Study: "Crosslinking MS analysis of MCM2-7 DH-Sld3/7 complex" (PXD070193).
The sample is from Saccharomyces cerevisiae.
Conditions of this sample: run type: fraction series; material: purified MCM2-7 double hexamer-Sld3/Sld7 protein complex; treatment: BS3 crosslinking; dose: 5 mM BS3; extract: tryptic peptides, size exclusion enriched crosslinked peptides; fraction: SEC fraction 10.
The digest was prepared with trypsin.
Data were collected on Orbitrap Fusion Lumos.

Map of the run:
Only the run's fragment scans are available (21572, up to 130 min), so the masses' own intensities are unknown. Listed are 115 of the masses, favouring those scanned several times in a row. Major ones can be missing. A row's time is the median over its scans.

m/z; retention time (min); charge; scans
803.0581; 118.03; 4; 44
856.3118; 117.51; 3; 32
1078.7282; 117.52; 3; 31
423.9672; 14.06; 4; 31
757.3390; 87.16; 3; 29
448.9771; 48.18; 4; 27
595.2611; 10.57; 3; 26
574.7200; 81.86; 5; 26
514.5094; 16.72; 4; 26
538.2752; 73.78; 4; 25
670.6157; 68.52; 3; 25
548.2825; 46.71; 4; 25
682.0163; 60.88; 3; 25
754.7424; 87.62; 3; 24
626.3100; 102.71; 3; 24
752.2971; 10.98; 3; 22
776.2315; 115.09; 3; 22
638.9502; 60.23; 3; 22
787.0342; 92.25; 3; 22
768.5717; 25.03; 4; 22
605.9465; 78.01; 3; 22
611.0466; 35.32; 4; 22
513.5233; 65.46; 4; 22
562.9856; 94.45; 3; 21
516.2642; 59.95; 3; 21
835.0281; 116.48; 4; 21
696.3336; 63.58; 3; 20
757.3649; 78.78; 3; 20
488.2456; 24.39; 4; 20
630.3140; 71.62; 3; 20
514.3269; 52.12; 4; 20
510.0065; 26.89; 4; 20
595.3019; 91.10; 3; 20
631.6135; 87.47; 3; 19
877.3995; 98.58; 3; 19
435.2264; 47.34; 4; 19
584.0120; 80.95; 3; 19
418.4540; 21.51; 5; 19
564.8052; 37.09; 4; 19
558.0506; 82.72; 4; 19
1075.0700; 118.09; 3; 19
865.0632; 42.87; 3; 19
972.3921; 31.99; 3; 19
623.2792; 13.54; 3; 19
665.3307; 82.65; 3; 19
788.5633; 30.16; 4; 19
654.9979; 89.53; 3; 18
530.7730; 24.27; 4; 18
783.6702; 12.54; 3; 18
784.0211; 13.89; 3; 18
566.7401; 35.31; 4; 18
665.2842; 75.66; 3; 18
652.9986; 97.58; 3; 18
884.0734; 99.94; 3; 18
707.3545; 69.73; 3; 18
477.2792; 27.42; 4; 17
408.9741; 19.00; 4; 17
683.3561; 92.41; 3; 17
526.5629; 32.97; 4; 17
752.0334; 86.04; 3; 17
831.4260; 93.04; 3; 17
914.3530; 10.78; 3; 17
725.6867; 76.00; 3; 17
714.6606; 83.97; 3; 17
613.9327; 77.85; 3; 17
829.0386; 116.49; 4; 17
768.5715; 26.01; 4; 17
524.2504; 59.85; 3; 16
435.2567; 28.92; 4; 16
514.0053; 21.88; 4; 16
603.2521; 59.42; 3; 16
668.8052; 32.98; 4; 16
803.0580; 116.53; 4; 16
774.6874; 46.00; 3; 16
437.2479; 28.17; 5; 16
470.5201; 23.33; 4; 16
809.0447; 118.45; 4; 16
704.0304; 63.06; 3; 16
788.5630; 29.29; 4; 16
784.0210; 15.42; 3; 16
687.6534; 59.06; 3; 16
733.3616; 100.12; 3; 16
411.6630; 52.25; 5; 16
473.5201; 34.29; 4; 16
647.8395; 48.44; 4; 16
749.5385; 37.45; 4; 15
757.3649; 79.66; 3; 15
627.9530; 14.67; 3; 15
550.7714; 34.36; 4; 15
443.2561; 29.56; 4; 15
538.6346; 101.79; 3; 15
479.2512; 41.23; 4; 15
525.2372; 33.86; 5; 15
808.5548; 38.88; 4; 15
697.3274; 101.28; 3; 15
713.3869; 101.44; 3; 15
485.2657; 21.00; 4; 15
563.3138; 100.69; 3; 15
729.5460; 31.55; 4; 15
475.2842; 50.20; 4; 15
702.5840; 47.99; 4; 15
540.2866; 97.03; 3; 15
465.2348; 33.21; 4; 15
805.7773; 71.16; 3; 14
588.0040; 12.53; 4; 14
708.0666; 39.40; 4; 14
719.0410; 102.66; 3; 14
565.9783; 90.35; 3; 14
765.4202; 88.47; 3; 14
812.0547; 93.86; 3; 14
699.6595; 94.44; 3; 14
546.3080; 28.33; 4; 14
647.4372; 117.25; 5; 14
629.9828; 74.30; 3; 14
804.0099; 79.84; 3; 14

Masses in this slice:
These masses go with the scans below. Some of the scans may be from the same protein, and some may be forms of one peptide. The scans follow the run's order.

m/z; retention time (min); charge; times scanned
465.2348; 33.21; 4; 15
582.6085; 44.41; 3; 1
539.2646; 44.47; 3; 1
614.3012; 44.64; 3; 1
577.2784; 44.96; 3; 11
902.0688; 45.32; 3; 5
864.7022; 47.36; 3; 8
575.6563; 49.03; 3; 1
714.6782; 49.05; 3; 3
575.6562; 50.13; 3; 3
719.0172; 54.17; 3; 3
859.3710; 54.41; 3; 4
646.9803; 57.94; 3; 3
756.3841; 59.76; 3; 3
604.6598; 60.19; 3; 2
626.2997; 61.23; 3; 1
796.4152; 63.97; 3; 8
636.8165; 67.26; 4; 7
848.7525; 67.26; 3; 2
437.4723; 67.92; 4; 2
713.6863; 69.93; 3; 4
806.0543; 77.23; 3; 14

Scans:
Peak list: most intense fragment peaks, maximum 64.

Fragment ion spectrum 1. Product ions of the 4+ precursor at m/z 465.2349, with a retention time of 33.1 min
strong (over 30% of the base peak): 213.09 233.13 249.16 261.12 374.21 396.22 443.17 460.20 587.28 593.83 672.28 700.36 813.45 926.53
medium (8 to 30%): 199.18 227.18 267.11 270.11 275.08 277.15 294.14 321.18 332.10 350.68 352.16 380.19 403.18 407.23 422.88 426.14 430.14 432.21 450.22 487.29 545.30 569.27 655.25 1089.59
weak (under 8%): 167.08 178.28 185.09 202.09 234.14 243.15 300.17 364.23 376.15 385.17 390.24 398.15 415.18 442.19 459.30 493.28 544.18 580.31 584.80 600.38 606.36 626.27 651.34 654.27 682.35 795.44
Top hit: KNC[+57.0215]GPDPYIIIHESSK
How sure: confident, 99%
Alternatives: none found
Protein: Minichromosome maintenance protein 5 (MCM5, P29496)
Peak identities:
m/z 234.14: y2
m/z 321.18: y3
m/z 450.22: y4
m/z 587.28: y5
m/z 294.14: y5++
m/z 700.36: y6
m/z 350.68: y6++
m/z 813.45: y7
m/z 407.23: y7++
m/z 926.53: y8
m/z 1089.59: y9
m/z 545.30: y9++
m/z 593.83: y10++
m/z 396.22: y10+++
m/z 651.34: y11++
m/z 243.15: b2
m/z 403.18: b3
m/z 202.09: b3++
m/z 460.20: b4
m/z 672.28: b6
m/z 385.17: b7++
m/z 432.21: y4-H2O
m/z 569.27: y5-H2O
m/z 682.35: y6-H2O
m/z 795.44: y7-H2O
m/z 442.19: b4-H2O
m/z 443.17: b4-NH3
m/z 654.27: b6-H2O
m/z 655.25: b6-NH3
m/z 185.09: int PD-CO
m/z 199.18: int II-CO
m/z 213.09: int PD
m/z 227.18: int II
m/z 233.13: int PY-CO
m/z 249.16: int YI-CO
m/z 261.12: int PY
m/z 267.11: int HE
m/z 270.11: int GPD
m/z 275.08: int NC[+57.0215]
m/z 277.15: int YI
m/z 332.10: int NC[+57.0215]G
m/z 364.23: int IIH
m/z 374.21: int PYI
m/z 376.15: int DPY
m/z 380.19: int IHE
m/z 390.24: int YII
m/z 430.14: int C[+57.0215]GPD
m/z 487.29: int PYII
m/z 493.28: int IIHE
m/z 600.38: int PYIII

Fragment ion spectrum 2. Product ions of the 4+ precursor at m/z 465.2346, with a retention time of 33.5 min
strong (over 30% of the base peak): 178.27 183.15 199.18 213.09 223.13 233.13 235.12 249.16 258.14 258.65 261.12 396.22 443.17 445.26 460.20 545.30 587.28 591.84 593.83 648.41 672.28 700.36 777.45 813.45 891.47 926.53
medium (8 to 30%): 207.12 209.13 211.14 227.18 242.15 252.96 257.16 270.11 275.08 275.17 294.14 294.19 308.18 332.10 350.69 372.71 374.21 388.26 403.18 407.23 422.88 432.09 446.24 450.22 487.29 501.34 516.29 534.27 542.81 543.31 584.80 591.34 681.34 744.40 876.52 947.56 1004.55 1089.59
The same precursor as scan 1 and at about the same time. Shared peaks include that scan's y6++, y7, y7++, y8, y9, y9++, y10++ and y10+++.
Top hit: KNC[+57.0215]GPDPYIIIHESSK
How sure: confident, 99%
Alternatives: none found
Protein: Minichromosome maintenance protein 5 (MCM5, P29496)
Peak identities:
m/z 450.22: y4
m/z 587.28: y5
m/z 294.14: y5++
m/z 700.36: y6
m/z 350.69: y6++
m/z 813.45: y7
m/z 407.23: y7++
m/z 926.53: y8
m/z 1089.59: y9
m/z 545.30: y9++
m/z 593.83: y10++
m/z 396.22: y10+++
m/z 403.18: b3
m/z 460.20: b4
m/z 672.28: b6
m/z 443.17: b4-NH3
m/z 270.11: int GPD
m/z 332.10: int NC[+57.0215]G
m/z 374.21: int PYI
m/z 487.29: int PYII

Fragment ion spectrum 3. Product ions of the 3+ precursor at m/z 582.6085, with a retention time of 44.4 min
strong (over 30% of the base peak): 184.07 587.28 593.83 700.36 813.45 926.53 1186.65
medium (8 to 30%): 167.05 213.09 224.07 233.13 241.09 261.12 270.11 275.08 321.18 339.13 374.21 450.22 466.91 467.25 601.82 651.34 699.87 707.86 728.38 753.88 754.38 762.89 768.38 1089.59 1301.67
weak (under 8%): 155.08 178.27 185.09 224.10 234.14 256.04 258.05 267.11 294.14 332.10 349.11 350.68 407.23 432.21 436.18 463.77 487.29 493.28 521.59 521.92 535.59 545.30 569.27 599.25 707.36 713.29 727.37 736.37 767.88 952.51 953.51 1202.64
Against scan 2, the neutral mass is about 112.11 Da lighter. Shared peaks include that scan's y6, y6++, y7, y7++, y8, y9, y9++ and y10++.
Top hit: NC[+57.0215]GP[+15.9949]DPYIIIHESSK
How sure: likely, 75%
Alternatives: none found
Protein: Minichromosome maintenance protein 5 (MCM5, P29496), if the peptide is right
Peak identities:
m/z 234.14: y2
m/z 321.18: y3
m/z 450.22: y4
m/z 587.28: y5
m/z 294.14: y5++
m/z 700.36: y6
m/z 350.68: y6++
m/z 813.45: y7
m/z 407.23: y7++
m/z 926.53: y8
m/z 463.77: y8++
m/z 1089.59: y9
m/z 545.30: y9++
m/z 1186.65: y10
m/z 593.83: y10++
m/z 1301.67: y11
m/z 651.34: y11++
m/z 707.86: y12++
m/z 736.37: y13++
m/z 275.08: b2
m/z 332.10: b3
m/z 432.21: y4-H2O
m/z 569.27: y5-H2O
m/z 727.37: y13-H2O++
m/z 258.05: b2-NH3
m/z 185.09: int DP-CO
m/z 213.09: int DP
m/z 233.13: int PY-CO
m/z 261.12: int PY
m/z 267.11: int HE
m/z 374.21: int PYI
m/z 487.29: int PYII
m/z 493.28: int IIHE

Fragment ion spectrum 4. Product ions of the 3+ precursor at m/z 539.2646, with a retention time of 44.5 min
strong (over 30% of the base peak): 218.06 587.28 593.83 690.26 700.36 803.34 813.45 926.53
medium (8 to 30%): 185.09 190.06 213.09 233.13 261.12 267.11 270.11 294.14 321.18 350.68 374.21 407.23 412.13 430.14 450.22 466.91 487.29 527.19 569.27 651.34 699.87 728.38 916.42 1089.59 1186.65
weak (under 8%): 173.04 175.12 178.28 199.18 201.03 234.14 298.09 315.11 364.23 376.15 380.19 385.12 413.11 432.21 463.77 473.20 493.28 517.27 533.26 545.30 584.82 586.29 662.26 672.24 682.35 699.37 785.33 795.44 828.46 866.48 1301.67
Relative to scan 2, the neutral mass is about 242.14 Da lighter. Recurring here: that scan's y6, y6++, y7, y7++, y8, y9, y9++ and y10++. Shifted by that mass: that scan's b4 to 218.06 (b2 here), b6 to 430.14 (b4 here).
Top hit: C[+57.0215]GPDPYIIIHESSK
How sure: confident, 99%
Alternatives: none found
Protein: Minichromosome maintenance protein 5 (MCM5, P29496)
Peak identities:
m/z 234.14: y2
m/z 321.18: y3
m/z 450.22: y4
m/z 587.28: y5
m/z 294.14: y5++
m/z 700.36: y6
m/z 350.68: y6++
m/z 813.45: y7
m/z 407.23: y7++
m/z 926.53: y8
m/z 463.77: y8++
m/z 1089.59: y9
m/z 545.30: y9++
m/z 1186.65: y10
m/z 593.83: y10++
m/z 1301.67: y11
m/z 651.34: y11++
m/z 699.87: y12++
m/z 466.91: y12+++
m/z 728.38: y13++
m/z 218.06: b2
m/z 315.11: b3
m/z 430.14: b4
m/z 527.19: b5
m/z 690.26: b6
m/z 803.34: b7
m/z 916.42: b8
m/z 432.21: y4-H2O
m/z 569.27: y5-H2O
m/z 682.35: y6-H2O
m/z 795.44: y7-H2O
m/z 584.82: y10-H2O++
m/z 412.13: b4-H2O
m/z 672.24: b6-H2O
m/z 785.33: b7-H2O
m/z 190.06: a2
m/z 662.26: a6
m/z 533.26: precursor-H2O+++
m/z 185.09: int PD-CO
m/z 213.09: int PD
m/z 233.13: int PY-CO
m/z 261.12: int PY
m/z 267.11: int HE
m/z 270.11: int GPD
m/z 364.23: int IIH
m/z 374.21: int PYI
m/z 376.15: int DPY
m/z 380.19: int IHE
m/z 473.20: int PDPY
m/z 487.29: int PYII
m/z 493.28: int IIHE
m/z 586.29: int PDPYI
m/z 699.37: int PDPYII

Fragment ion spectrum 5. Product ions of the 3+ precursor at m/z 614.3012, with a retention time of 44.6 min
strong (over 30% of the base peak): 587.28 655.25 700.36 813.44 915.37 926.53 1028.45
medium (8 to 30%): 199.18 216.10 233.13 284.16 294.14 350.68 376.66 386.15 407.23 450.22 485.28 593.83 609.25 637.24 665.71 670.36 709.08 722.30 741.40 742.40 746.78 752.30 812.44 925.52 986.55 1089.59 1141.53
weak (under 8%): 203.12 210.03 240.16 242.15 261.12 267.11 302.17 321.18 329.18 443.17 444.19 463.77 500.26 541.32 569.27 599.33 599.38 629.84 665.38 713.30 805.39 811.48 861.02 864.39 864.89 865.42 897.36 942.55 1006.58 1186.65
Against scan 2, this peptide measures about 17.03 Da lighter. Recurring here: that scan's y5++, y6, y6++, y7, y7++, y8, y9 and y10++. Shifted by that mass: that scan's b3 to 386.15, b4 to 443.17, b6 to 655.25.
Top hit: KN[-17.0265]C[+57.0215]GPDPYIIIHESSK
How sure: likely, 70%
Alternatives: none found
Protein: Minichromosome maintenance protein 5 (MCM5, P29496), if the peptide is right
Peak identities:
m/z 321.18: y3
m/z 450.22: y4
m/z 587.28: y5
m/z 294.14: y5++
m/z 700.36: y6
m/z 350.68: y6++
m/z 813.44: y7
m/z 407.23: y7++
m/z 926.53: y8
m/z 463.77: y8++
m/z 1089.59: y9
m/z 1186.65: y10
m/z 593.83: y10++
m/z 386.15: b3
m/z 443.17: b4
m/z 655.25: b6
m/z 752.30: b7
m/z 376.66: b7++
m/z 915.37: b8
m/z 1028.45: b9
m/z 1141.53: b10
m/z 569.27: y5-H2O
m/z 637.24: b6-H2O
m/z 897.36: b8-H2O
m/z 233.13: int PY-CO
m/z 261.12: int PY
m/z 267.11: int HE

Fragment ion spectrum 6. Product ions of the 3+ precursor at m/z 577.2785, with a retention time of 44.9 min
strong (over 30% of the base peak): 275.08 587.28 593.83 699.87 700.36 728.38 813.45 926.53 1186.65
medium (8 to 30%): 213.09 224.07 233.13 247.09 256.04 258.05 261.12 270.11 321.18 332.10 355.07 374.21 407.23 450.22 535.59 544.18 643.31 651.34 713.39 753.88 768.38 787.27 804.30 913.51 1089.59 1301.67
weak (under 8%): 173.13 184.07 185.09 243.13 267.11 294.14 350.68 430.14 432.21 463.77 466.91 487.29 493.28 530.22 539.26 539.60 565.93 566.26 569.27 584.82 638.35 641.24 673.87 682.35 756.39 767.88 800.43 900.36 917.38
Compared with scan 4, the neutral mass is about 114.04 Da heavier. Recurring here: scan 4's y9, y10, y10++, y11, y11++, y12++, y12+++ and y13++. Moved by the same mass: that scan's b2 to 332.10 (b3 here), b4 to 544.18 (b5 here), b5 to 641.24 (b6 here), b6 to 804.30 (b7 here), b7 to 917.38 (b8 here).
Top hit: NC[+57.0215]GPDPYIIIHESSK
How sure: confident, 99%
Alternatives: none found
Protein: Minichromosome maintenance protein 5 (MCM5, P29496)
Peak identities:
m/z 321.18: y3
m/z 450.22: y4
m/z 587.28: y5
m/z 294.14: y5++
m/z 700.36: y6
m/z 350.68: y6++
m/z 813.45: y7
m/z 407.23: y7++
m/z 926.53: y8
m/z 463.77: y8++
m/z 1089.59: y9
m/z 1186.65: y10
m/z 593.83: y10++
m/z 1301.67: y11
m/z 651.34: y11++
m/z 699.87: y12++
m/z 466.91: y12+++
m/z 728.38: y13++
m/z 539.26: y14+++
m/z 275.08: b2
m/z 332.10: b3
m/z 544.18: b5
m/z 641.24: b6
m/z 804.30: b7
m/z 917.38: b8
m/z 432.21: y4-H2O
m/z 569.27: y5-H2O
m/z 682.35: y6-H2O
m/z 584.82: y10-H2O++
m/z 258.05: b2-NH3
m/z 787.27: b7-NH3
m/z 900.36: b8-NH3
m/z 247.09: a2
m/z 185.09: int PD-CO
m/z 213.09: int PD
m/z 233.13: int PY-CO
m/z 261.12: int PY
m/z 267.11: int HE
m/z 270.11: int GPD
m/z 374.21: int PYI
m/z 430.14: int C[+57.0215]GPD
m/z 487.29: int PYII
m/z 493.28: int IIHE
m/z 539.60: y14+++ isotope

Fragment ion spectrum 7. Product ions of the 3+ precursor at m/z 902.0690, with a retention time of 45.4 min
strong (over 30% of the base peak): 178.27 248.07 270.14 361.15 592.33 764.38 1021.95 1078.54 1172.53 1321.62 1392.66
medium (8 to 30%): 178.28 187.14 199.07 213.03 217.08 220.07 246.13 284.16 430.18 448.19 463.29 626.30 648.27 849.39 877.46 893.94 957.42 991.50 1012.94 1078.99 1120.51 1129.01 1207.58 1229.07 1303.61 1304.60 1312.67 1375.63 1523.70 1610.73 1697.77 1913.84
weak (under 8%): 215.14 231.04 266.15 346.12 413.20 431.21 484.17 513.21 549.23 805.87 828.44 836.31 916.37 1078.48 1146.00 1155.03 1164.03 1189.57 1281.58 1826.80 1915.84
Top hit: SC[+57.0215]LSTIESESSMANESNIGDESTKK
How sure: confident, 99%
Alternatives: none found
Protein: Minichromosome maintenance protein 5 (MCM5, P29496)
Peak identities:
m/z 463.29: y4
m/z 592.33: y5
m/z 764.38: y7
m/z 877.46: y8
m/z 991.50: y9
m/z 1078.54: y10
m/z 1207.58: y11
m/z 1321.62: y12
m/z 1392.66: y13
m/z 1523.70: y14
m/z 1610.73: y15
m/z 805.87: y15++
m/z 1697.77: y16
m/z 849.39: y16++
m/z 1826.80: y17
m/z 1913.84: y18
m/z 957.42: y18++
m/z 1021.95: y19++
m/z 1078.48: y20++
m/z 1129.01: y21++
m/z 1172.53: y22++
m/z 1229.07: y23++
m/z 248.07: b2
m/z 361.15: b3
m/z 448.19: b4
m/z 549.23: b5
m/z 1189.57: y11-H2O
m/z 1303.61: y12-H2O
m/z 1304.60: y12-NH3
m/z 1375.63: y13-NH3
m/z 1012.94: y19-H2O++
m/z 1120.51: y21-NH3++
m/z 430.18: b4-H2O
m/z 220.07: a2
m/z 187.14: int TI-CO
m/z 199.07: int ES-H2O
m/z 215.14: int TI
m/z 217.08: int ES
m/z 346.12: int ESE
m/z 431.21: int STIE
m/z 1078.99: y20++ isotope

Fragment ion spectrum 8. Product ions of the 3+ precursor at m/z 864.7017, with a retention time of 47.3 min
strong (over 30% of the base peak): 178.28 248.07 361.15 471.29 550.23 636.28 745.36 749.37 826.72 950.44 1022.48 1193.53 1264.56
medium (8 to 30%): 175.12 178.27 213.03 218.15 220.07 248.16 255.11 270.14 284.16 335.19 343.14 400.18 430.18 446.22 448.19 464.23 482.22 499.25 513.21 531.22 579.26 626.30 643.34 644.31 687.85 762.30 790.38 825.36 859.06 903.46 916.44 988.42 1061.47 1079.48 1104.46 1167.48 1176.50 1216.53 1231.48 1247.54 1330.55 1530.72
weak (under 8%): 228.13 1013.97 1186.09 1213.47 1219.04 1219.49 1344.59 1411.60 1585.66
Relative to scan 7, this peptide measures about 112.10 Da lighter. Recurring here: scan 7's b2, b3 and b4. Shifted by that mass: scan 7's y14 to 1411.60 (y13 here), y16 to 1585.66 (y15 here).
Top hit: SC[+57.0215]LSTIESESSM[+15.9949]ANESNIGDESTK
How sure: confident, 99%
Alternatives: none found
Protein: Minichromosome maintenance protein 5 (MCM5, P29496)
Peak identities:
m/z 248.16: y2
m/z 335.19: y3
m/z 464.23: y4
m/z 579.26: y5
m/z 636.28: y6
m/z 749.37: y7
m/z 950.44: y9
m/z 1079.48: y10
m/z 1193.53: y11
m/z 1264.56: y12
m/z 1411.60: y13
m/z 1585.66: y15
m/z 248.07: b2
m/z 361.15: b3
m/z 448.19: b4
m/z 446.22: y4-H2O
m/z 1061.47: y10-H2O
m/z 1176.50: y11-NH3
m/z 1247.54: y12-NH3
m/z 343.14: b3-H2O
m/z 430.18: b4-H2O
m/z 531.22: b5-H2O
m/z 644.31: b6-H2O
m/z 220.07: a2
m/z 228.13: int NI
m/z 400.18: int NIGD

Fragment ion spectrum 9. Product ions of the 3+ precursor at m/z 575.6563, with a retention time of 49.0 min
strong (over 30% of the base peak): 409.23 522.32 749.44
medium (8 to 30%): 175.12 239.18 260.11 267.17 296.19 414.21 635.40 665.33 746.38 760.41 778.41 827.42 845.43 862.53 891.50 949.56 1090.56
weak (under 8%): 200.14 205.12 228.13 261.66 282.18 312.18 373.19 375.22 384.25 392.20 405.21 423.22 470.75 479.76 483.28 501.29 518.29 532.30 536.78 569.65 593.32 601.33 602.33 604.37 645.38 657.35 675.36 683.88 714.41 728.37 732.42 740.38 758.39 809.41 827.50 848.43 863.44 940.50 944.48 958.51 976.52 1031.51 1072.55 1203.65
Top hit: unidentified

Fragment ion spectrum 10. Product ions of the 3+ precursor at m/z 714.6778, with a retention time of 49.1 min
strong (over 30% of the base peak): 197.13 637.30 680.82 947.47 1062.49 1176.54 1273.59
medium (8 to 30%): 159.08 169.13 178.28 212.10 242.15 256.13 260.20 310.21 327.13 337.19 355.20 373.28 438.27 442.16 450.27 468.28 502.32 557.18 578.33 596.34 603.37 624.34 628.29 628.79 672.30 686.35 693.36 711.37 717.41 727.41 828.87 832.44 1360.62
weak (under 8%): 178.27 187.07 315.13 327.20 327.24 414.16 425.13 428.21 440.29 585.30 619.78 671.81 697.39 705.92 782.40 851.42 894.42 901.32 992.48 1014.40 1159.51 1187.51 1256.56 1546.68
Top hit: SAPVLQGESPNDDDNTEIIK
How sure: confident, 99%
Alternatives: none found
Protein: Minichromosome maintenance protein 5 (MCM5, P29496)
Peak identities:
m/z 260.20: y2
m/z 373.28: y3
m/z 502.32: y4
m/z 603.37: y5
m/z 717.41: y6
m/z 832.44: y7
m/z 947.47: y8
m/z 1062.49: y9
m/z 1176.54: y10
m/z 1273.59: y11
m/z 637.30: y11++
m/z 1360.62: y12
m/z 680.82: y12++
m/z 1546.68: y14
m/z 894.42: y16++
m/z 992.48: y18++
m/z 159.08: b2
m/z 256.13: b3
m/z 355.20: b4
m/z 468.28: b5
m/z 596.34: b6
m/z 782.40: b8
m/z 1159.51: y10-NH3
m/z 1256.56: y11-NH3
m/z 628.29: y11-H2O++
m/z 628.79: y11-NH3++
m/z 671.81: y12-H2O++
m/z 672.30: y12-NH3++
m/z 828.87: y15-H2O++
m/z 337.19: b4-H2O
m/z 450.27: b5-H2O
m/z 578.33: b6-H2O
m/z 851.42: b9-H2O
m/z 327.20: a4
m/z 440.29: a5
m/z 169.13: int PV-CO
m/z 187.07: int GE
m/z 197.13: int PV
m/z 212.10: int PN
m/z 242.15: int LQ
m/z 310.21: int PVL
m/z 315.13: int QGE
m/z 327.13: int PND
m/z 414.16: int SPND
m/z 428.21: int LQGE
m/z 438.27: int PVLQ
m/z 442.16: int PNDD
m/z 557.18: int PNDDD
m/z 624.34: int PVLQGE

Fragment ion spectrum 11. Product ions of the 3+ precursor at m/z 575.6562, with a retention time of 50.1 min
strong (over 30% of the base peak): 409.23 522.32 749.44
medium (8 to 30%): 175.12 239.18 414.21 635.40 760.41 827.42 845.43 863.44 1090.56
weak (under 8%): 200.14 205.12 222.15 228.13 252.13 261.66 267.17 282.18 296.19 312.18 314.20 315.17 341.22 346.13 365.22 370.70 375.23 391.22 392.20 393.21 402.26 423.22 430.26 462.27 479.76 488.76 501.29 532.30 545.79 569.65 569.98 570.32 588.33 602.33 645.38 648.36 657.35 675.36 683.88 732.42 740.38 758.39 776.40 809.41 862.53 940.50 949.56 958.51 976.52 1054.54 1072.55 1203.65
Top hit: unassigned

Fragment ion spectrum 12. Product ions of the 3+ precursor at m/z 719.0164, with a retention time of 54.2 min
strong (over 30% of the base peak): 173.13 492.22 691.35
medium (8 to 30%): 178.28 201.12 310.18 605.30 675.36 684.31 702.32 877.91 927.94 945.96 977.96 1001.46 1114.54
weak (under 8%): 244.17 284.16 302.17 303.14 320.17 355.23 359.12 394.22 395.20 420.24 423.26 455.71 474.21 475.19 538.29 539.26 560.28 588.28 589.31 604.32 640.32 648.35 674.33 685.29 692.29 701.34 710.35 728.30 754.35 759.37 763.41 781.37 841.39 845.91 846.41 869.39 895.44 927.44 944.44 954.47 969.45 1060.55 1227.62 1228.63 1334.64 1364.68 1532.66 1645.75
Top hit: SLTVNM[+15.9949]EHLIGYNEDIYK
How sure: confident, 98%
Alternatives: none found
Protein: Minichromosome maintenance protein 5 (MCM5, P29496)
Peak identities:
m/z 310.18: y2
m/z 423.26: y3
m/z 538.29: y4
m/z 781.37: y6
m/z 944.44: y7
m/z 1001.46: y8
m/z 1114.54: y9
m/z 1227.62: y10
m/z 1364.68: y11
m/z 877.91: y14++
m/z 927.44: y15++
m/z 977.96: y16++
m/z 201.12: b2
m/z 302.17: b3
m/z 674.33: y11-NH3++
m/z 845.91: y14-CH4SO++
m/z 869.39: y14-NH3++
m/z 895.44: y15-CH4SO++
m/z 945.96: y16-CH4SO++
m/z 969.45: y16-NH3++
m/z 284.16: b3-H2O
m/z 455.71: b8-H2O++
m/z 173.13: a2
m/z 359.12: int NED
m/z 846.41: y14-CH4SO++ isotope
m/z 927.94: y15++ isotope
m/z 1228.63: y10 isotope

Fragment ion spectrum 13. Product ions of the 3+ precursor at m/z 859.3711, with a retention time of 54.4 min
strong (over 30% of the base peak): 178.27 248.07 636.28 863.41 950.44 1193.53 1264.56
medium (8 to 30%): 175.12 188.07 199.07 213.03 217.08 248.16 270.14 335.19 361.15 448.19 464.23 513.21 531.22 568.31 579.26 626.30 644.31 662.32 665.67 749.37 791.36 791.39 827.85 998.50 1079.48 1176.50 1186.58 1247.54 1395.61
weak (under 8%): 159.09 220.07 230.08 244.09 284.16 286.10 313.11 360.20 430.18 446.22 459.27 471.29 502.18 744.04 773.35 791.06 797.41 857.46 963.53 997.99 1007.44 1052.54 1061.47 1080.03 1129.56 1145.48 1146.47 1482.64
Relative to scan 8, the neutral mass is about 15.99 Da lighter. Shared peaks include scan 8's y4, y5, y6, y7, y9, y10, y11 and y12. Moved by the same mass: that scan's y13 to 1395.61.
Top hit: SC[+57.0215]LSTIESESSMANESNIGDESTK
How sure: confident, 99%
Alternatives: none found
Protein: Minichromosome maintenance protein 5 (MCM5, P29496)
Peak identities:
m/z 248.16: y2
m/z 335.19: y3
m/z 464.23: y4
m/z 579.26: y5
m/z 636.28: y6
m/z 749.37: y7
m/z 863.41: y8
m/z 950.44: y9
m/z 1079.48: y10
m/z 1193.53: y11
m/z 1264.56: y12
m/z 1395.61: y13
m/z 1482.64: y14
m/z 248.07: b2
m/z 361.15: b3
m/z 448.19: b4
m/z 662.32: b6
m/z 791.36: b7
m/z 1007.44: b9
m/z 446.22: y4-H2O
m/z 1061.47: y10-H2O
m/z 1176.50: y11-NH3
m/z 1247.54: y12-NH3
m/z 430.18: b4-H2O
m/z 531.22: b5-H2O
m/z 644.31: b6-H2O
m/z 773.35: b7-H2O
m/z 220.07: a2
m/z 199.07: int ES-H2O
m/z 217.08: int ES
m/z 244.09: int NE

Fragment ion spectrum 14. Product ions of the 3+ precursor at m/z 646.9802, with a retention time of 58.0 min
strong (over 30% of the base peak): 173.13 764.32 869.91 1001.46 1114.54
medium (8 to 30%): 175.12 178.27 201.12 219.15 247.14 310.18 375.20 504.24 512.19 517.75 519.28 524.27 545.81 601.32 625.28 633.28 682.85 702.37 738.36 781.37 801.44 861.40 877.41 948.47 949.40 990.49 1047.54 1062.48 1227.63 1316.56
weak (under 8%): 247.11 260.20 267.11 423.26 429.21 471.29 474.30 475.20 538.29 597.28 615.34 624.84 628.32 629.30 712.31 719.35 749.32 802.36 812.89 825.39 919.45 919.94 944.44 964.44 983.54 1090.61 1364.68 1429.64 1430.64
Against scan 12, this peptide measures about 216.11 Da lighter. The peaks in common include that scan's y3, y4, y6, y7, y8, y9, y10 and y11. Moved by the same mass, divided by the ion's charge: that scan's y16++ to 869.91 (y14++ here).
Top hit: TVNMEHLIGYNEDIYK
How sure: confident, 99%
Alternatives: none found
Protein: Minichromosome maintenance protein 5 (MCM5, P29496)
Peak identities:
m/z 310.18: y2
m/z 423.26: y3
m/z 538.29: y4
m/z 781.37: y6
m/z 944.44: y7
m/z 1001.46: y8
m/z 1114.54: y9
m/z 1227.63: y10
m/z 1364.68: y11
m/z 682.85: y11++
m/z 812.89: y13++
m/z 869.91: y14++
m/z 919.45: y15++
m/z 201.12: b2
m/z 712.31: b6
m/z 825.39: b7
m/z 738.36: y12-H2O++
m/z 861.40: y14-NH3++
m/z 173.13: a2
m/z 267.11: int EH
m/z 512.19: int NMEH
m/z 919.94: y15++ isotope

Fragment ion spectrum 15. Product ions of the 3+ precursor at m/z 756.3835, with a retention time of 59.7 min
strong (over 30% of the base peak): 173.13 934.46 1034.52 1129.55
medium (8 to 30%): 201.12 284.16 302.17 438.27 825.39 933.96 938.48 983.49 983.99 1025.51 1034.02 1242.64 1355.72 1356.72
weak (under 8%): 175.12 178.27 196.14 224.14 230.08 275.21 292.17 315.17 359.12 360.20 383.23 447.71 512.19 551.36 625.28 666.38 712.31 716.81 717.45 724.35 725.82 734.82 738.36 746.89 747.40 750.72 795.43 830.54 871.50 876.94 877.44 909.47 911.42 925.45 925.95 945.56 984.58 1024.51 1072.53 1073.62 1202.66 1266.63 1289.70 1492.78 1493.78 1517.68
Against scan 12, this peptide measures about 112.10 Da heavier. Recurring here: that scan's b2 and b3. Moved by the same mass, divided by the ion's charge: that scan's y14++ to 933.96 (y15++ here), y15++ to 983.49 (y16++ here), y16++ to 1034.02 (y17++ here).
Top hit: SLTVNMEHLIGYNEDIYKK
How sure: confident, 99%
Alternatives: none found
Protein: Minichromosome maintenance protein 5 (MCM5, P29496)
Peak identities:
m/z 275.21: y2
m/z 438.27: y3
m/z 551.36: y4
m/z 666.38: y5
m/z 795.43: y6
m/z 909.47: y7
m/z 1072.53: y8
m/z 1129.55: y9
m/z 1242.64: y10
m/z 1355.72: y11
m/z 1492.78: y12
m/z 746.89: y12++
m/z 876.94: y14++
m/z 933.96: y15++
m/z 983.49: y16++
m/z 1034.02: y17++
m/z 201.12: b2
m/z 302.17: b3
m/z 1025.51: b9
m/z 925.45: y15-NH3++
m/z 284.16: b3-H2O
m/z 383.23: b4-H2O
m/z 447.71: b8-H2O++
m/z 173.13: a2
m/z 750.72: precursor-NH3+++
m/z 292.17: int YK
m/z 315.17: int TVN
m/z 359.12: int NED
m/z 512.19: int NMEH
m/z 747.40: y12++ isotope
m/z 877.44: y14++ isotope
m/z 925.95: y15-NH3++ isotope
m/z 1356.72: y11 isotope
m/z 1493.78: y12 isotope

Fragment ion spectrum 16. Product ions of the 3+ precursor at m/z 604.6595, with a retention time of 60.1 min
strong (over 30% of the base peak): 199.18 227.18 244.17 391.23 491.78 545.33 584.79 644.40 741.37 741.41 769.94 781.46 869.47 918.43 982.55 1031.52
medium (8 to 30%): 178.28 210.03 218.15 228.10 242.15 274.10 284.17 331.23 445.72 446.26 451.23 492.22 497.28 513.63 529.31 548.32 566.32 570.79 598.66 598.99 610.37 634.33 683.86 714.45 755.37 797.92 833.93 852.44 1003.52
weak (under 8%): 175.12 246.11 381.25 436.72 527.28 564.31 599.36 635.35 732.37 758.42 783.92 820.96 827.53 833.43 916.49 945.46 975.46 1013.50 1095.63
Top hit: DGTPIRDYIHVVDLAK
How sure: confident, 99%
Alternatives: none found
Protein: Bifunctional protein GAL10 (GAL10, P04397)
Peak identities:
m/z 218.15: y2
m/z 331.23: y3
m/z 446.26: y4
m/z 545.33: y5
m/z 644.40: y6
m/z 781.46: y7
m/z 391.23: y7++
m/z 529.31: y9++
m/z 769.94: y13++
m/z 513.63: y13+++
m/z 566.32: y15+++
m/z 274.10: b3
m/z 755.37: b7
m/z 918.43: b8
m/z 1031.52: b9
m/z 584.79: b10++
m/z 634.33: b11++
m/z 683.86: b12++
m/z 741.37: b13++
m/z 797.92: b14++
m/z 833.43: b15++
m/z 1013.50: b9-H2O
m/z 732.37: b13-H2O++
m/z 246.11: a3
m/z 1003.52: a9
m/z 598.66: precursor-H2O+++
m/z 451.23: int HVVD
m/z 758.42: int PIRDYI
m/z 598.99: precursor-H2O+++ isotope
m/z 833.93: b15++ isotope

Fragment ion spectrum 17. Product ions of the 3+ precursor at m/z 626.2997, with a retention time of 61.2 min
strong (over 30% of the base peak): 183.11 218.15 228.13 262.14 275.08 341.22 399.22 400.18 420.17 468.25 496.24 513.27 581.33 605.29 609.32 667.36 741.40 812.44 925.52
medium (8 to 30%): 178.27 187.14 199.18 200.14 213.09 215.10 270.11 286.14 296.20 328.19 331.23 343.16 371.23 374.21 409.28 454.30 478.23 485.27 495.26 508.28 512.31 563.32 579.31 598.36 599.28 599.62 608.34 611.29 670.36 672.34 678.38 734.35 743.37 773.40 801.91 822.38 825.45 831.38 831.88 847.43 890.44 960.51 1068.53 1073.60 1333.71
Compared with scan 6, this peptide measures about 147.06 Da heavier. Recurring here: that scan's b2. Shifted by that mass: that scan's y3 to 468.25 (y4 here), y5 to 734.35 (y6 here), y6 to 847.43 (y7 here), y7 to 960.51 (y8 here), y8 to 1073.60 (y9 here).
Top hit: NC[+57.0215]GPDPYIIIHESSKF
How sure: confident, 99%
Alternatives: none found
Protein: Minichromosome maintenance protein 5 (MCM5, P29496)
Peak identities:
m/z 468.25: y4
m/z 734.35: y6
m/z 847.43: y7
m/z 960.51: y8
m/z 1073.60: y9
m/z 1333.71: y11
m/z 667.36: y11++
m/z 773.40: y13++
m/z 801.91: y14++
m/z 275.08: b2

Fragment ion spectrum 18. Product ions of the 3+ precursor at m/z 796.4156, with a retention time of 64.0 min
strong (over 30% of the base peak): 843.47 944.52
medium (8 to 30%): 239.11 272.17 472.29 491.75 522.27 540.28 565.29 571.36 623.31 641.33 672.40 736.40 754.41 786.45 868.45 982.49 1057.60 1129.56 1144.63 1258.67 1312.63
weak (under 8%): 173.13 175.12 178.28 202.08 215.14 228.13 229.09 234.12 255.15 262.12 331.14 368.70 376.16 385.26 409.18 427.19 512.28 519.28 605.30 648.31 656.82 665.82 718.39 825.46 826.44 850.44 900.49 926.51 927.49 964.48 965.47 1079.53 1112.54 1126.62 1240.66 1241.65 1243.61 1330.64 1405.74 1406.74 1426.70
Top hit: HTTSITINNFNSITGNTVSLPR
How sure: confident, 99%
Alternatives: none found
Protein: Minichromosome maintenance protein 5 (MCM5, P29496)
Peak identities:
m/z 175.12: y1
m/z 272.17: y2
m/z 385.26: y3
m/z 472.29: y4
m/z 571.36: y5
m/z 672.40: y6
m/z 786.45: y7
m/z 843.47: y8
m/z 944.52: y9
m/z 1057.60: y10
m/z 1144.63: y11
m/z 1258.67: y12
m/z 1405.74: y13
m/z 239.11: b2
m/z 427.19: b4
m/z 540.28: b5
m/z 641.33: b6
m/z 754.41: b7
m/z 868.45: b8
m/z 982.49: b9
m/z 491.75: b9++
m/z 1129.56: b10
m/z 565.29: b10++
m/z 1243.61: b11
m/z 1330.64: b12
m/z 665.82: b12++
m/z 255.15: y2-NH3
m/z 228.13: y4-NH3++
m/z 825.46: y8-H2O
m/z 826.44: y8-NH3
m/z 926.51: y9-H2O
m/z 927.49: y9-NH3
m/z 1126.62: y11-H2O
m/z 1240.66: y12-H2O
m/z 1241.65: y12-NH3
m/z 409.18: b4-H2O
m/z 522.27: b5-H2O
m/z 623.31: b6-H2O
m/z 736.40: b7-H2O
m/z 368.70: b7-H2O++
m/z 850.44: b8-H2O
m/z 964.48: b9-H2O
m/z 965.47: b9-NH3
m/z 1112.54: b10-NH3
m/z 1312.63: b12-H2O
m/z 656.82: b12-H2O++
m/z 1426.70: b13-NH3
m/z 512.28: a5
m/z 202.08: int NS
m/z 215.14: int IT
m/z 229.09: int NN
m/z 234.12: int NF-CO
m/z 262.12: int NF
m/z 376.16: int NNF
m/z 1406.74: y13 isotope

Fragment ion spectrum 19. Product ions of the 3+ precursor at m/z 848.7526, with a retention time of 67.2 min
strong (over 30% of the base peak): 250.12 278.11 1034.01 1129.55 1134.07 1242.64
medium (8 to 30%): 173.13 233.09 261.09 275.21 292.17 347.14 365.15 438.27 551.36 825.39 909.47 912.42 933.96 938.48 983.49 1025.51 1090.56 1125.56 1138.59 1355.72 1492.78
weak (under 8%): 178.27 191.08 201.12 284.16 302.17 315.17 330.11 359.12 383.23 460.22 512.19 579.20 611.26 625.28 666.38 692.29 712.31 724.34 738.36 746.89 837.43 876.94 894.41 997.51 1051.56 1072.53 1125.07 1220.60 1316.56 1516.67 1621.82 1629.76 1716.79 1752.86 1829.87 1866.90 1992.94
Compared with scan 15, the neutral mass is about 277.11 Da heavier. Recurring here: scan 15's y10, y11, y12, y12++, y14++, y15++, y16++ and y17++.
Top hit: NYSLTVNMEHLIGYNEDIYKK
How sure: confident, 99%
Alternatives: none found
Protein: Minichromosome maintenance protein 5 (MCM5, P29496)
Peak identities:
m/z 275.21: y2
m/z 438.27: y3
m/z 551.36: y4
m/z 666.38: y5
m/z 909.47: y7
m/z 1072.53: y8
m/z 1129.55: y9
m/z 1242.64: y10
m/z 1355.72: y11
m/z 1492.78: y12
m/z 746.89: y12++
m/z 1621.82: y13
m/z 1752.86: y14
m/z 876.94: y14++
m/z 1866.90: y15
m/z 933.96: y15++
m/z 983.49: y16++
m/z 1034.01: y17++
m/z 1090.56: y18++
m/z 1134.07: y19++
m/z 278.11: b2
m/z 365.15: b3
m/z 1025.51: y17-NH3++
m/z 1125.07: y19-H2O++
m/z 1125.56: y19-NH3++
m/z 261.09: b2-NH3
m/z 347.14: b3-H2O
m/z 460.22: b4-H2O
m/z 250.12: a2
m/z 173.13: int SL-CO
m/z 201.12: int SL
m/z 284.16: int SLT-H2O
m/z 292.17: int YK
m/z 302.17: int SLT
m/z 315.17: int TVN
m/z 359.12: int NED
m/z 512.19: int NMEH

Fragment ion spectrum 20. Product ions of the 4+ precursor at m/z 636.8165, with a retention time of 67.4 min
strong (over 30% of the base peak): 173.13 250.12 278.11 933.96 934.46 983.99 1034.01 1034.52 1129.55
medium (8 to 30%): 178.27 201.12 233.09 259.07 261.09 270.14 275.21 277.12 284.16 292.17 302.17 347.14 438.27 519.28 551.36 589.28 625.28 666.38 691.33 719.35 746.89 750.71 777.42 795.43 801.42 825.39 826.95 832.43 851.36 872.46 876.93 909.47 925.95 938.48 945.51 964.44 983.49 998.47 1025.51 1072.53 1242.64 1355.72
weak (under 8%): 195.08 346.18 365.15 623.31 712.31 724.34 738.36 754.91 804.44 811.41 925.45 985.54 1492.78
The same neutral mass as scan 19, in a different charge state and at about the same time. Recurring here: that scan's y10, y11, y12, y12++, y14++, y15++, y16++ and y17++.
Top hit: NYSLTVNMEHLIGYNEDIYKK
How sure: confident, 99%
Alternatives: none found
Protein: Minichromosome maintenance protein 5 (MCM5, P29496)
Peak identities:
m/z 275.21: y2
m/z 438.27: y3
m/z 551.36: y4
m/z 666.38: y5
m/z 795.43: y6
m/z 909.47: y7
m/z 1072.53: y8
m/z 1129.55: y9
m/z 1242.64: y10
m/z 1355.72: y11
m/z 1492.78: y12
m/z 746.89: y12++
m/z 811.41: y13++
m/z 876.93: y14++
m/z 933.96: y15++
m/z 983.49: y16++
m/z 1034.01: y17++
m/z 278.11: b2
m/z 365.15: b3
m/z 777.42: y6-H2O
m/z 925.45: y15-NH3++
m/z 1025.51: y17-NH3++
m/z 261.09: b2-NH3
m/z 347.14: b3-H2O
m/z 250.12: a2
m/z 173.13: int SL-CO
m/z 201.12: int SL
m/z 284.16: int SLT-H2O
m/z 292.17: int YK
m/z 302.17: int SLT
m/z 925.95: y15-NH3++ isotope
m/z 934.46: y15++ isotope
m/z 983.99: y16++ isotope
m/z 1034.52: y17++ isotope

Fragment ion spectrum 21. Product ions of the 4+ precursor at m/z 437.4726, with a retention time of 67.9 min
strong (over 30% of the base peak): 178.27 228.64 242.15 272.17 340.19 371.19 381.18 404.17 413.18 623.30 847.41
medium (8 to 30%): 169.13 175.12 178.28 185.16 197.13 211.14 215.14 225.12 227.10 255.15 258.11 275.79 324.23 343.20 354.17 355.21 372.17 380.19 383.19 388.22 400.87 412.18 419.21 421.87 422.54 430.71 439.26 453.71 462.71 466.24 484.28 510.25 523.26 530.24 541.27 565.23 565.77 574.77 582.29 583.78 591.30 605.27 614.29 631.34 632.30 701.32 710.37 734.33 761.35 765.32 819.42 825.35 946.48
Top hit: LQEIPELVPVGEM[+15.9949]PR plus an aluminium ion in place of three protons (+23.958 Da), site not determined
How sure: probable, 90%
Alternatives: none found
Protein: Minichromosome maintenance protein 5 (MCM5, P29496)
Peak identities:
m/z 175.12: y1
m/z 272.17: y2
m/z 419.21: y3
m/z 605.27: y5
m/z 583.78: y10++
m/z 632.30: y11++
m/z 242.15: b2
m/z 371.19: b3
m/z 484.28: b4
m/z 734.33: b6
m/z 847.41: b7
m/z 946.48: b8
m/z 255.15: y2-NH3
m/z 355.21: y3-CH4SO
m/z 530.24: y4-H2O
m/z 541.27: y5-CH4SO
m/z 574.77: y10-H2O++
m/z 623.30: y11-H2O++
m/z 225.12: b2-NH3
m/z 354.17: b3-NH3
m/z 343.20: a3
m/z 819.42: a7
m/z 340.19: int EIP
m/z 383.19: int PVGE

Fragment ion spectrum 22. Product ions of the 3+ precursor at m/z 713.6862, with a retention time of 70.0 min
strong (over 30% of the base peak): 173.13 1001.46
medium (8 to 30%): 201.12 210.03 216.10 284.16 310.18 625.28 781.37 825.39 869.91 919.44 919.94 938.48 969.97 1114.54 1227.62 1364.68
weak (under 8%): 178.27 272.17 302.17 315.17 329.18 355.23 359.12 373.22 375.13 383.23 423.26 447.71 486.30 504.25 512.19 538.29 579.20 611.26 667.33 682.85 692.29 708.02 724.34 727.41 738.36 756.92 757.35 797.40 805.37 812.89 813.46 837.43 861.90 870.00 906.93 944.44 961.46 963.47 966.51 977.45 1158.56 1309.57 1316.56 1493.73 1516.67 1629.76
Relative to scan 12, this peptide measures about 15.99 Da lighter. Shared peaks include scan 12's y3, y4, y6, y7, y8, y9, y10 and y11. Moved by the same mass, divided by the ion's charge: scan 12's y14++ to 869.91, y15++ to 919.44, y16++ to 969.97.
Top hit: SLTVNMEHLIGYNEDIYK
How sure: confident, 99%
Alternatives: none found
Protein: Minichromosome maintenance protein 5 (MCM5, P29496)
Peak identities:
m/z 310.18: y2
m/z 423.26: y3
m/z 538.29: y4
m/z 667.33: y5
m/z 781.37: y6
m/z 944.44: y7
m/z 1001.46: y8
m/z 1114.54: y9
m/z 1227.62: y10
m/z 1364.68: y11
m/z 682.85: y11++
m/z 1493.73: y12
m/z 812.89: y13++
m/z 869.91: y14++
m/z 919.44: y15++
m/z 969.97: y16++
m/z 201.12: b2
m/z 302.17: b3
m/z 738.36: y12-H2O++
m/z 961.46: y16-NH3++
m/z 284.16: b3-H2O
m/z 383.23: b4-H2O
m/z 757.35: b7-H2O
m/z 447.71: b8-H2O++
m/z 504.25: b9-H2O++
m/z 906.93: b16-NH3++
m/z 173.13: a2
m/z 708.02: precursor-NH3+++
m/z 315.17: int TVN
m/z 359.12: int NED
m/z 375.13: int NME
m/z 512.19: int NMEH
m/z 919.94: y15++ isotope

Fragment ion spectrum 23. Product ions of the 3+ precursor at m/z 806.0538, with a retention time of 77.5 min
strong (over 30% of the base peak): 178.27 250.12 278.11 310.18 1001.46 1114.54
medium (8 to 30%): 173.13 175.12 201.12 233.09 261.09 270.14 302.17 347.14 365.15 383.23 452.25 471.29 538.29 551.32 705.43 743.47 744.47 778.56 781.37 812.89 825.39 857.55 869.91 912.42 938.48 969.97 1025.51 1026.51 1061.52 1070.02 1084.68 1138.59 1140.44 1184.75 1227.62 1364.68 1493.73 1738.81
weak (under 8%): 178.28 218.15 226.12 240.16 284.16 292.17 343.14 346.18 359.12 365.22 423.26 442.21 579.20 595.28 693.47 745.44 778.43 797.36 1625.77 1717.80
Compared with scan 19, the neutral mass is about 128.10 Da lighter. The peaks in common include scan 19's b2 and b3. Shifted by that mass: scan 19's y3 to 310.18 (y2 here), y4 to 423.26 (y3 here), y5 to 538.29 (y4 here), y7 to 781.37 (y6 here), y9 to 1001.46 (y8 here).
Top hit: NYSLTVNMEHLIGYNEDIYK
How sure: confident, 99%
Alternatives: none found
Protein: Minichromosome maintenance protein 5 (MCM5, P29496)
Peak identities:
m/z 310.18: y2
m/z 423.26: y3
m/z 538.29: y4
m/z 781.37: y6
m/z 1001.46: y8
m/z 1114.54: y9
m/z 1227.62: y10
m/z 1364.68: y11
m/z 1493.73: y12
m/z 812.89: y13++
m/z 1738.81: y14
m/z 869.91: y14++
m/z 969.97: y16++
m/z 1026.51: y17++
m/z 1070.02: y18++
m/z 278.11: b2
m/z 365.15: b3
m/z 292.17: y2-H2O
m/z 1061.52: y18-NH3++
m/z 261.09: b2-NH3
m/z 347.14: b3-H2O
m/z 250.12: a2
m/z 173.13: int SL-CO
m/z 201.12: int SL
m/z 284.16: int SLT-H2O
m/z 302.17: int SLT
m/z 359.12: int NED

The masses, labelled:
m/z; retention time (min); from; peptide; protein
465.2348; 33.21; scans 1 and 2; KNC[+57.0215]GPDPYIIIHESSK; MCM5
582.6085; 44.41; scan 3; NC[+57.0215]GP[+15.9949]DPYIIIHESSK (uncertain); MCM5, if the peptide is right
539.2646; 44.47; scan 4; C[+57.0215]GPDPYIIIHESSK; MCM5
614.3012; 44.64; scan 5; KN[-17.0265]C[+57.0215]GPDPYIIIHESSK (uncertain); MCM5, if the peptide is right
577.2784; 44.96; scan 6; NC[+57.0215]GPDPYIIIHESSK; MCM5
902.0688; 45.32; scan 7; SC[+57.0215]LSTIESESSMANESNIGDESTKK; MCM5
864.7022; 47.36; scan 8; SC[+57.0215]LSTIESESSM[+15.9949]ANESNIGDESTK; MCM5
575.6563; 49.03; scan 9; unassigned; -
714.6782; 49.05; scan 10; SAPVLQGESPNDDDNTEIIK; MCM5
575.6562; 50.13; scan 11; unassigned; -
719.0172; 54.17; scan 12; SLTVNM[+15.9949]EHLIGYNEDIYK; MCM5
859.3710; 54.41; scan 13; SC[+57.0215]LSTIESESSMANESNIGDESTK; MCM5
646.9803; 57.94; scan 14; TVNMEHLIGYNEDIYK; MCM5
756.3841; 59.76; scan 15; SLTVNMEHLIGYNEDIYKK; MCM5
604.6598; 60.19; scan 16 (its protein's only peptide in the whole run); DGTPIRDYIHVVDLAK; GAL10 (rests on one peptide)
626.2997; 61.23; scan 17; NC[+57.0215]GPDPYIIIHESSKF; MCM5
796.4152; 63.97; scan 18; HTTSITINNFNSITGNTVSLPR; MCM5
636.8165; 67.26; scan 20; NYSLTVNMEHLIGYNEDIYKK; MCM5
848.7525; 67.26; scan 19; NYSLTVNMEHLIGYNEDIYKK; MCM5
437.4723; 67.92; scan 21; LQEIPELVPVGEM[+15.9949]PR with an aluminium ion in place of three protons (+23.958 Da) (unlocalised); MCM5
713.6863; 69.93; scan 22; SLTVNMEHLIGYNEDIYK; MCM5
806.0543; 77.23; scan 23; NYSLTVNMEHLIGYNEDIYK; MCM5

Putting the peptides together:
- Scans 1, 2, 4, 6, 7, 8, 10, 12, 13, 14, 15, 17, 18, 19, 20, 21, 22 and 23: 14 peptides of Minichromosome maintenance protein 5 (MCM5, P29496). These scans cover residues 10-29, 58-78, 188-250 and 258-272 of its 775 residues. Scans 3 and 5 may belong here too.